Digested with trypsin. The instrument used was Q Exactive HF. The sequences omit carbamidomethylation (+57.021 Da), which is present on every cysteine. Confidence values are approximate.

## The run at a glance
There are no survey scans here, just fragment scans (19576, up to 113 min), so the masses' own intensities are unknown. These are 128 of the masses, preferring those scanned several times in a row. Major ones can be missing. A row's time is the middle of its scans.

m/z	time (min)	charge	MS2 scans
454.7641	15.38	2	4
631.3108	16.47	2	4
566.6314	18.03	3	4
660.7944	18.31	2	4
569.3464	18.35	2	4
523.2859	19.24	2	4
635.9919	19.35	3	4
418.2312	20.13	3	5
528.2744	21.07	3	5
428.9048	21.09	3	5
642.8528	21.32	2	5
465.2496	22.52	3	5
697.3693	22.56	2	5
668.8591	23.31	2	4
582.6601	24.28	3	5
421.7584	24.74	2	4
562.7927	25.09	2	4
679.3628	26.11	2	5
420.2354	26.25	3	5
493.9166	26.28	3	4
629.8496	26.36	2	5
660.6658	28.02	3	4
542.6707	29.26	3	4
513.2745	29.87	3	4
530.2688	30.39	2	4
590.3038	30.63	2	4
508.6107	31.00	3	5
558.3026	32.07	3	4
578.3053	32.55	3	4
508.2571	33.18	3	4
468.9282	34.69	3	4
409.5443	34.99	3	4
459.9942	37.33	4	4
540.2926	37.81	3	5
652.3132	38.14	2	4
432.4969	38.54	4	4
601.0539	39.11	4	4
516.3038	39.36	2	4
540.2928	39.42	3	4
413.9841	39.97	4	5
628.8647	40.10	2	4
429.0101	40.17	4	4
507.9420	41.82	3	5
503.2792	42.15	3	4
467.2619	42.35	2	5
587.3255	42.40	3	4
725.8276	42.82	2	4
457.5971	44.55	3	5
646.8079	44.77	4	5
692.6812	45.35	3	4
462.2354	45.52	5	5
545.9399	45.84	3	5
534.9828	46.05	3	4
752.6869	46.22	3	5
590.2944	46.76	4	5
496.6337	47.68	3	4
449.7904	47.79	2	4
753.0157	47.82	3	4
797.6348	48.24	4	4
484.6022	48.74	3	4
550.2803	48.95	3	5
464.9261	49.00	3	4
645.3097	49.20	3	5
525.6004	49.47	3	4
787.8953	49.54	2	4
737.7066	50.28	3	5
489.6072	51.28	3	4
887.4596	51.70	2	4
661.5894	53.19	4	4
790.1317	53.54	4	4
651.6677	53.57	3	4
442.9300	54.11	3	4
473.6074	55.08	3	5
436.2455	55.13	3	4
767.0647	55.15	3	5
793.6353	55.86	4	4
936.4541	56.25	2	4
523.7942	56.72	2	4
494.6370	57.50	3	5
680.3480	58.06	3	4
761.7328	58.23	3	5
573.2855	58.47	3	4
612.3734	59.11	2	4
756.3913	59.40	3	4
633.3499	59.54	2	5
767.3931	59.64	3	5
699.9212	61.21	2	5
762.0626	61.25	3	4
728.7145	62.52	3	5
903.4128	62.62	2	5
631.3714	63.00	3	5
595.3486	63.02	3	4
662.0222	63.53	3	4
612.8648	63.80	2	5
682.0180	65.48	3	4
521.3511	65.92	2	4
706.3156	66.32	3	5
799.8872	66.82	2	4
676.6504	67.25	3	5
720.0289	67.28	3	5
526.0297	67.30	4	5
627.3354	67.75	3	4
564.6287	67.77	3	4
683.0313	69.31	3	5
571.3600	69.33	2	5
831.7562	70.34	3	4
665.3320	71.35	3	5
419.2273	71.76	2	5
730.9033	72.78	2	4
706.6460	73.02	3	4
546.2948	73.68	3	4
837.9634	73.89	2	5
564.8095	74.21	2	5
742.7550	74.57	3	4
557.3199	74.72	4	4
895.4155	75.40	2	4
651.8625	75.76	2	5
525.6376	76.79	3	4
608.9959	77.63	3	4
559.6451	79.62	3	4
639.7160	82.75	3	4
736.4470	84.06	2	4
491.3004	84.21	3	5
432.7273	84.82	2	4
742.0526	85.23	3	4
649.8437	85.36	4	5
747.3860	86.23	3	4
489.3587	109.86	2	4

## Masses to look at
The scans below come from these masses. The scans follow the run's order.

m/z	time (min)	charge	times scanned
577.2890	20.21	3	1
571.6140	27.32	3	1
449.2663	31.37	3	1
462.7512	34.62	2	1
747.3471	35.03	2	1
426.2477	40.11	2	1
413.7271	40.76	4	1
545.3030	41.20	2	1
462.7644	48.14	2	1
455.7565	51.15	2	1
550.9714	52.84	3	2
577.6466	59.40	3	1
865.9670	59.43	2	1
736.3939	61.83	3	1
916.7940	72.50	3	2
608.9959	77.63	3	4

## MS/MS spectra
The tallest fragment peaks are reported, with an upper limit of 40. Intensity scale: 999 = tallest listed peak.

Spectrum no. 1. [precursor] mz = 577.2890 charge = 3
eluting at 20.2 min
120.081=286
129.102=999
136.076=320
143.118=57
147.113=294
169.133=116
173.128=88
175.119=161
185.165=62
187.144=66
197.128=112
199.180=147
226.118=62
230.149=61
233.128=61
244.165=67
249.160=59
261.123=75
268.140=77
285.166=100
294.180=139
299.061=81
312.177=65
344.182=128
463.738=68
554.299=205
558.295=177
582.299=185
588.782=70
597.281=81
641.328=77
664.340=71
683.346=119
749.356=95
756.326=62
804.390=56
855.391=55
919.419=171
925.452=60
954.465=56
Peak annotations: 147.113 = y1 +K | 294.180 = y2 +F | 554.299 = y4 +PY | 641.328 = y5 +S | 804.390 = y6 +Y | 919.419 = y7 +D | 285.166 = b2 +QR | 582.299 = b5 +PAE | 683.346 = b6 +T | 463.738 = b8^2 +KD | 588.782 = b10^2 +YS | 129.102 = y1-H2O | 268.140 = b2-NH3 | 230.149 = int. TK | 233.128 = int. PY-CO | 261.123 = int. PY | 120.081 = imm F | 136.076 = imm Y
Likeliest peptide: QRPAETKDYSPYFK
Confidence: almost certain

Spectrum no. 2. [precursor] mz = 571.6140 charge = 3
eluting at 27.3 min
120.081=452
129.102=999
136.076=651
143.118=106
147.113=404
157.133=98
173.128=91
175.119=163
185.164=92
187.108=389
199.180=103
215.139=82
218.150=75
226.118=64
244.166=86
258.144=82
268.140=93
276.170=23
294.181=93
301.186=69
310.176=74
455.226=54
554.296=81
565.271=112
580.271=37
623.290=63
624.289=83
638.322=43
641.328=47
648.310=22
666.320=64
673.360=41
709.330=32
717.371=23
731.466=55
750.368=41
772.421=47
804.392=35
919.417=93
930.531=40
Against scan 1, this peptide measures about 17.03 Da lighter. Recurring here: scan 1's y1, y2, y4, y5, y6 and y7. Shifted by that mass, divided by the ion's charge: that scan's b2 to 268.140, b5 to 565.271, b6 to 666.320, b8^2 to 455.226, b10^2 to 580.271.
Peak annotations: 147.113 = y1 +K | 294.181 = y2 +F | 554.296 = y4 +PY | 641.328 = y5 +S | 804.392 = y6 +Y | 919.417 = y7 +D | 268.140 = b2 +[Gln->pyro-Glu]-QR | 565.271 = b5 +PAE | 666.320 = b6 +T | 455.226 = b8^2 +KD | 580.271 = b10^2 +YS | 129.102 = y1-H2O | 276.170 = y2-H2O | 648.310 = b6-H2O | 638.322 = a6 | 120.081 = imm F | 136.076 = imm Y
Likeliest peptide: [Gln->pyro-Glu]-QRPAETKDYSPYFK
Confidence: almost certain

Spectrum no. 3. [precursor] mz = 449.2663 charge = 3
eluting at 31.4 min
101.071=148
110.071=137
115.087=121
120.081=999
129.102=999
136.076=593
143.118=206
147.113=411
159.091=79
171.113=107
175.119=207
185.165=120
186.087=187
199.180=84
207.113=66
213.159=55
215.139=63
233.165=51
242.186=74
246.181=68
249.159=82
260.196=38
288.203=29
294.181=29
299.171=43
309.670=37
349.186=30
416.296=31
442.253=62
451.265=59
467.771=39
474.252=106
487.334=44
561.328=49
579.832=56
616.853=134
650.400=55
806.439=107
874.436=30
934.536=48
Peak annotations: 147.113 = y1 +K | 246.181 = y2 +V | 806.439 = y7 | 934.536 = y8 +K | 467.771 = y8^2 | 616.853 = y11^2 +GQL | 171.113 = b2 +LG | 299.171 = b3 +Q | 129.102 = y1-H2O | 579.832 = y10-NH3^2 | 143.118 = a2 | 101.071 = imm Q | 120.081 = imm F
Likeliest peptide: LGQLKGNEFLVK
Confidence: almost certain

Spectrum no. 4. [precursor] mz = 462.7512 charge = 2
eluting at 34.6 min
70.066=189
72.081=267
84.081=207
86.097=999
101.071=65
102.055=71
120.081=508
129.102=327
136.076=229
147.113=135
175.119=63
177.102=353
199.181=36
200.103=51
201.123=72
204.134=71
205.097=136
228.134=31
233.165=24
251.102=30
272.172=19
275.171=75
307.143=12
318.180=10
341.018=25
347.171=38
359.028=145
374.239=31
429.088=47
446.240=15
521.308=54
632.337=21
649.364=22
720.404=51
Peak annotations: 147.113 = y1 +K | 204.134 = y2 +G | 275.171 = y3 +A | 374.239 = y4 +V | 521.308 = y5 +F | 649.364 = y6 +Q | 720.404 = y7 +A | 205.097 = b2 +GF | 129.102 = y1-H2O | 632.337 = y6-NH3 | 177.102 = a2 | 228.134 = int. VAG | 318.180 = int. FVA | 347.171 = int. FAQ | 446.240 = int. AQFV | 72.081 = imm V | 84.081 = imm K-NH3 | 101.071 = imm Q | 120.081 = imm F
Likeliest peptide: GFAQFVAGK
Confidence: almost certain

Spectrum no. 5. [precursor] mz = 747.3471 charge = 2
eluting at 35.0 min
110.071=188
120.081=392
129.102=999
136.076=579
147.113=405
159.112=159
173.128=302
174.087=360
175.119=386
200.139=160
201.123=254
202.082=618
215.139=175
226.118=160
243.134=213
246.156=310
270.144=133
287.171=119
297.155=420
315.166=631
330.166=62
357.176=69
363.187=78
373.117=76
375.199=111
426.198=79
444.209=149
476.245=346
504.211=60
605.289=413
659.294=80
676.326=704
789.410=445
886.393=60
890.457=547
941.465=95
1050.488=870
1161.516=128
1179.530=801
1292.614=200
Peak annotations: 175.119 = y1 +R | 246.156 = y2 +A | 375.199 = y3 +E | 476.245 = y4 +T | 605.289 = y5 +E | 676.326 = y6 +A | 789.410 = y7 +L | 890.457 = y8 +T | 1050.488 = y9 +C | 1179.530 = y10 +E | 1292.614 = y11 +L | 202.082 = b2 +NS | 315.166 = b3 +L | 444.209 = b4 +E | 659.294 = y6-NH3 | 1161.516 = y10-H2O | 297.155 = b3-H2O | 426.198 = b4-H2O | 174.087 = a2 | 287.171 = a3 | 173.128 = int. SL-CO | 201.123 = int. SL | 215.139 = int. TL | 243.134 = int. LE | 330.166 = int. SLE | 504.211 = int. LECT
Likeliest peptide: NSLECTLAETEAR
Confidence: almost certain

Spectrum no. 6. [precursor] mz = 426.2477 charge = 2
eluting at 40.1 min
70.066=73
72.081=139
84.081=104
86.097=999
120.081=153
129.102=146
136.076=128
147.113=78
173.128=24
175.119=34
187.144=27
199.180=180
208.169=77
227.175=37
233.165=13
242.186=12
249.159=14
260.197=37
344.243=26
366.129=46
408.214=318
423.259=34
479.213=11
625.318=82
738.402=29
Peak annotations: 147.113 = y1 +K | 260.197 = y2 +I | 423.259 = y3 +Y | 625.318 = y5 +SD | 738.402 = y6 +I | 227.175 = b2 +II | 129.102 = y1-H2O | 242.186 = y2-H2O | 199.180 = a2 | 366.129 = int. SDY | 479.213 = int. ISDY | 84.081 = imm K-NH3 | 86.097 = imm L/I | 136.076 = imm Y
Likeliest peptide: IISDYIK
Confidence: less likely
Other candidates: LISDYLK - less likely; LLSDYIK - less likely

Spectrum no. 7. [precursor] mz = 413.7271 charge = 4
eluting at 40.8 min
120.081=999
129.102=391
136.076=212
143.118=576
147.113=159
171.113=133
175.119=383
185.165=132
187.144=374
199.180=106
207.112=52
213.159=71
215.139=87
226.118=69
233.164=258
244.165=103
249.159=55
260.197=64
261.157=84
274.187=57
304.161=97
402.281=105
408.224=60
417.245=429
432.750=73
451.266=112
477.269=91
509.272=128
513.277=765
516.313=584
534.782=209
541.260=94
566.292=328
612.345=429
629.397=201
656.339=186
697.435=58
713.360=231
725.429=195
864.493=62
Peak annotations: 175.119 = y1 +R | 274.187 = y2 +V | 402.281 = y3 +K | 864.493 = y7 | 432.750 = y7^2 | 213.159 = b2 +VL | 185.165 = a2 | 120.081 = imm F
Likeliest peptide: VLNN[Deamidated]QFASFIDKVR
Confidence: less likely
Other candidates: VLN[Deamidated]NQFASFIDKVR - less likely; VLNNQ[Deamidated]FASFIDKVR - less likely

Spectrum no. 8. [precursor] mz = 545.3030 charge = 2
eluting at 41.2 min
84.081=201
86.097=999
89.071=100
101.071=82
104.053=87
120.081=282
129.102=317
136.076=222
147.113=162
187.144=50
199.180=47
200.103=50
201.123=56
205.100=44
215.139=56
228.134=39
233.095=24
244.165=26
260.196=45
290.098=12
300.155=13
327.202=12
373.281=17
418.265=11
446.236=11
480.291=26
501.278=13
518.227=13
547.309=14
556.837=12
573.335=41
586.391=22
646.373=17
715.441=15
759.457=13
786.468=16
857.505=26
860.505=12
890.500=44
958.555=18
Peak annotations: 147.113 = y1 +K | 260.196 = y2 +I | 373.281 = y3 +L | 586.391 = y6 +AAA | 786.468 = y8 +AE | 857.505 = y9 +A | 958.555 = y10 +T | 233.095 = b2 +MT | 129.102 = y1-H2O | 205.100 = a2 | 327.202 = int. AAAL | 84.081 = imm K-NH3 | 86.097 = imm L/I | 104.053 = imm M
Likeliest peptide: MTAAEAAALIK
Confidence: almost certain

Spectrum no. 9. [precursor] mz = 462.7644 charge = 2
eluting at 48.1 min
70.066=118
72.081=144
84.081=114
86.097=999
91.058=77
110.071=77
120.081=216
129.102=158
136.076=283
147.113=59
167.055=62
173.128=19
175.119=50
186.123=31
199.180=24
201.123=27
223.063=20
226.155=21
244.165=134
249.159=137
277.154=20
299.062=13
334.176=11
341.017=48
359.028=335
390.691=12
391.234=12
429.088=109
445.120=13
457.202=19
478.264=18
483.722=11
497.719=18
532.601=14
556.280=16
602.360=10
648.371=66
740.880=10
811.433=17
Peak annotations: 147.113 = y1 +K | 244.165 = y2 +P | 391.234 = y3 +F | 478.264 = y4 +S | 648.371 = y6 +GI | 811.433 = y7 +Y | 277.154 = b2 +LY | 334.176 = b3 +G | 129.102 = y1-H2O | 226.155 = y2-H2O | 249.159 = a2 | 173.128 = int. IS-CO | 201.123 = int. IS | 70.066 = imm P | 84.081 = imm K-NH3 | 86.097 = imm L/I | 120.081 = imm F | 136.076 = imm Y
Likeliest peptide: LYGISFPK
Confidence: almost certain

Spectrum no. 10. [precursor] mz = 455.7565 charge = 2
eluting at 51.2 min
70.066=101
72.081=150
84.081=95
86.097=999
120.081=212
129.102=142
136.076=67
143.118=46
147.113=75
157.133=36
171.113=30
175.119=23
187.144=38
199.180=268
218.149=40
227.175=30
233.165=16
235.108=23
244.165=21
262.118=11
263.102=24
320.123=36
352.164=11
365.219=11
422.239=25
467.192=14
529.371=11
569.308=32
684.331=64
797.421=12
Peak annotations: 147.113 = y1 +K | 218.149 = y2 +A | 365.219 = y3 +F | 422.239 = y4 +G | 569.308 = y5 +F | 684.331 = y6 +D | 797.421 = y7 +I | 227.175 = b2 +LI | 129.102 = y1-H2O | 199.180 = a2 | 235.108 = int. DF-CO | 263.102 = int. DF | 320.123 = int. DFG | 352.164 = int. FGF | 467.192 = int. DFGF | 84.081 = imm K-NH3 | 86.097 = imm L/I | 120.081 = imm F
Likeliest peptide: LIDFGFAK
Confidence: almost certain

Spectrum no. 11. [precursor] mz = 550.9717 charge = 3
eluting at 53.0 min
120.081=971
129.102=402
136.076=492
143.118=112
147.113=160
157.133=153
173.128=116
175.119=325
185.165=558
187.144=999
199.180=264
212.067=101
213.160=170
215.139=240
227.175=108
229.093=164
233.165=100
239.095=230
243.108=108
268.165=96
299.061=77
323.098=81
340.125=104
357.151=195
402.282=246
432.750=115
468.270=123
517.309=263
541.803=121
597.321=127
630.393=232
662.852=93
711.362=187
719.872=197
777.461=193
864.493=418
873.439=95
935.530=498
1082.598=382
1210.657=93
Peak annotations: 175.119 = y1 +R | 402.282 = y3 +KV | 517.309 = y4 +D | 630.393 = y5 +I | 777.461 = y6 +F | 864.493 = y7 +S | 432.750 = y7^2 | 935.530 = y8 +A | 468.270 = y8^2 | 1082.598 = y9 +F | 541.803 = y9^2 | 1210.657 = y10 +Q | 662.852 = y11^2 +N | 719.872 = y12^2 +N | 213.160 = b2 +VL | 597.321 = y10-NH3^2 | 711.362 = y12-NH3^2 | 185.165 = a2 | 229.093 = int. NN | 243.108 = int. NQ | 357.151 = int. NNQ | 120.081 = imm F
Likeliest peptide: VLNNQFASFIDKVR
Confidence: almost certain

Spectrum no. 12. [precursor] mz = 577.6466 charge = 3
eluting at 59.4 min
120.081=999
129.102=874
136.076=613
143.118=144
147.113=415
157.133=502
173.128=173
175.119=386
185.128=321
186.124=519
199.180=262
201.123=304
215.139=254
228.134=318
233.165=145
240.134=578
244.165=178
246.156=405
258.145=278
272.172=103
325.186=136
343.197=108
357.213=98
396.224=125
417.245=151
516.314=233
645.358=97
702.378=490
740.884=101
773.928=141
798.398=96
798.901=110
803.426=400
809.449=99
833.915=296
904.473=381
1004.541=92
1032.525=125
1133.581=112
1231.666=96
Peak annotations: 175.119 = y1 +R | 417.245 = y3 +LE | 516.314 = y4 +V | 645.358 = y5 +E | 702.378 = y6 +G | 803.426 = y7 +T | 904.473 = y8 +T | 1032.525 = y9 +Q | 1133.581 = y10 +T | 258.145 = b3 +ASV | 357.213 = b4 +V | 240.134 = b3-H2O | 396.224 = b5-H2O | 809.449 = b9-H2O | 228.134 = int. VGA | 325.186 = int. ITQ-H2O | 343.197 = int. ITQ
Likeliest peptide: ASVVGAITQTTGEVLER
Confidence: almost certain

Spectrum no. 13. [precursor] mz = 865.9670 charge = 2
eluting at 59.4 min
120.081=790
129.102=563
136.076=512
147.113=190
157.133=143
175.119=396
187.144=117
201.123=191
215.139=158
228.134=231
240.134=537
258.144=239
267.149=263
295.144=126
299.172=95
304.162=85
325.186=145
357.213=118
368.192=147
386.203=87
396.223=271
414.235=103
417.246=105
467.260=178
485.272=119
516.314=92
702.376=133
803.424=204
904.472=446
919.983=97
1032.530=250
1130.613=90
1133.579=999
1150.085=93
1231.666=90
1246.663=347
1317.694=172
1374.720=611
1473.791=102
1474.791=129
The same neutral mass as scan 12, in a different charge state and at about the same time. The peaks in common include that scan's y1, y3, y4, y6, y7, y8, y9 and y10.
Peak annotations: 175.119 = y1 +R | 304.162 = y2 +E | 417.246 = y3 +L | 516.314 = y4 +V | 702.376 = y6 +GE | 803.424 = y7 +T | 904.472 = y8 +T | 1032.530 = y9 +Q | 1133.579 = y10 +T | 1246.663 = y11 +I | 1317.694 = y12 +A | 1374.720 = y13 +G | 1473.791 = y14 +V | 258.144 = b3 +ASV | 357.213 = b4 +V | 414.235 = b5 +G | 485.272 = b6 +A | 240.134 = b3-H2O | 396.223 = b5-H2O | 467.260 = b6-H2O | 187.144 = int. IT-CO | 215.139 = int. IT | 228.134 = int. VGA | 1474.791 = y14+i
Likeliest peptide: ASVVGAITQTTGEVLER
Confidence: almost certain

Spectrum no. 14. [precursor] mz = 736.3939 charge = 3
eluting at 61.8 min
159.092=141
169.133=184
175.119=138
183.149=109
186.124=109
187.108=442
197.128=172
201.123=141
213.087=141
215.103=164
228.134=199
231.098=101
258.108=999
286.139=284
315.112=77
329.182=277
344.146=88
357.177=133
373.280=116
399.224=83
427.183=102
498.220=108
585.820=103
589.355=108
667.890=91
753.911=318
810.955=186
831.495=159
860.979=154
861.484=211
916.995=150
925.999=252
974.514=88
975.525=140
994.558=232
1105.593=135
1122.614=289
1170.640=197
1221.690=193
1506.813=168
Peak annotations: 373.280 = y3 +LLK | 589.355 = y5 +TD | 831.495 = y7 +NK | 994.558 = y8 +Y | 1122.614 = y9 +Q | 1221.690 = y10 +V | 667.890 = y11^2 +L | 1506.813 = y13 +GD | 753.911 = y13^2 | 860.979 = y15^2 +TL | 258.108 = b3 +AAD | 357.177 = b4 +V | 1105.593 = y9-NH3 | 329.182 = a4 | 187.108 = int. DV-CO | 213.087 = int. ET-H2O | 215.103 = int. DV | 228.134 = int. VQ | 231.098 = int. ET | 286.139 = int. ADV | 344.146 = int. DVE | 399.224 = int. LGDL | 861.484 = y15^2+i
Likeliest peptide: AADVETLGDLVQYNKTDLLK via the M+1 peak
Confidence: almost certain

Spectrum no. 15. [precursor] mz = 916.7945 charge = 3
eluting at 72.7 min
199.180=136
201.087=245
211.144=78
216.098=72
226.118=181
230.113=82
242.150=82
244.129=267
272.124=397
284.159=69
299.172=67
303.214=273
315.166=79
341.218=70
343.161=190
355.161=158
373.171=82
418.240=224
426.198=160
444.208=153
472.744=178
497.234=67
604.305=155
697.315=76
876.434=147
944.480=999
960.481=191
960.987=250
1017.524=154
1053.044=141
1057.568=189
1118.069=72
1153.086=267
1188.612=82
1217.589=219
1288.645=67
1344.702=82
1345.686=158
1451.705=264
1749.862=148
Peak annotations: 303.214 = y2 +RK | 418.240 = y3 +D | 604.305 = y5 +AD | 944.480 = y9 | 472.744 = y9^2 | 1057.568 = y10 +I | 1217.589 = y11 +C | 1451.705 = y13 +SF | 960.987 = y18^2 | 1017.524 = y19^2 +I | 1053.044 = y20^2 +A | 1153.086 = y22^2 +AE | 1188.612 = y23^2 +A | 1288.645 = y25^2 +AE | 244.129 = b3 +TAA | 373.171 = b4 +E | 444.208 = b5 +A | 226.118 = b3-H2O | 355.161 = b4-H2O | 426.198 = b5-H2O | 497.234 = b6-H2O | 697.315 = b8-H2O | 201.087 = int. AE | 211.144 = int. IP | 242.150 = int. AIG | 272.124 = int. AAE | 315.166 = int. GSVA | 341.218 = int. IGIG | 343.161 = int. AAEA
Likeliest peptide: TAAEAAEAIGIGLQ[Deamidated]SFCIPGSVADDRK
Confidence: about even

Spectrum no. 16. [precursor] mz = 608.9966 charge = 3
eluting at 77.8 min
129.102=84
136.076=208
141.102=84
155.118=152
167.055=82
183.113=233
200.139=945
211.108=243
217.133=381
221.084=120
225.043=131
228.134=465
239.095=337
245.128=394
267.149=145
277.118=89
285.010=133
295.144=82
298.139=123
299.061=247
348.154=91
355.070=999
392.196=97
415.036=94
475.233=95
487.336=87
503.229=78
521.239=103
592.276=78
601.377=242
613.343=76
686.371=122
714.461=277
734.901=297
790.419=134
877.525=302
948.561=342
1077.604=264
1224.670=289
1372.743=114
Peak annotations: 487.336 = y4 | 601.377 = y5 +N | 714.461 = y6 +L | 877.525 = y7 +Y | 948.561 = y8 +A | 1077.604 = y9 +E | 1224.670 = y10 +F | 686.371 = y11^2 +F | 734.901 = y12^2 +P | 228.134 = b2 +NL | 129.102 = y1-H2O | 790.419 = y13-H2O^2 | 211.108 = b2-NH3 | 200.139 = a2 | 217.133 = int. PF-CO | 245.128 = int. PF | 267.149 = int. FF-CO | 277.118 = int. FE | 295.144 = int. FF | 348.154 = int. FEA | 392.196 = int. PFF | 521.239 = int. EPFF | 592.276 = int. PFFEA | 136.076 = imm Y
Likeliest peptide: NLEPFFEAYLNALRK
Confidence: almost certain

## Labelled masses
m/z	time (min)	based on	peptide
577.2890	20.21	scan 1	QRPAETKDYSPYFK
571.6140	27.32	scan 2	[Gln->pyro-Glu]-QRPAETKDYSPYFK
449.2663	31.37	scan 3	LGQLKGNEFLVK
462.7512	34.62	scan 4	GFAQFVAGK
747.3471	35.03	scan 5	NSLECTLAETEAR
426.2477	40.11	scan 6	IISDYIK (I or L uncertain)
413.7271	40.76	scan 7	VLNN[Deamidated]QFASFIDKVR (only a guess)
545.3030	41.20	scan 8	MTAAEAAALIK
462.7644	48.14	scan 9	LYGISFPK
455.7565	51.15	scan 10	LIDFGFAK
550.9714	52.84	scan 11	VLNNQFASFIDKVR
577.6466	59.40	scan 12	ASVVGAITQTTGEVLER
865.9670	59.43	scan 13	ASVVGAITQTTGEVLER
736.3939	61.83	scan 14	AADVETLGDLVQYNKTDLLK via the M+1 peak
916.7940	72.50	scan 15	TAAEAAEAIGIGLQ[Deamidated]SFCIPGSVADDRK (uncertain)
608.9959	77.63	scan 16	NLEPFFEAYLNALRK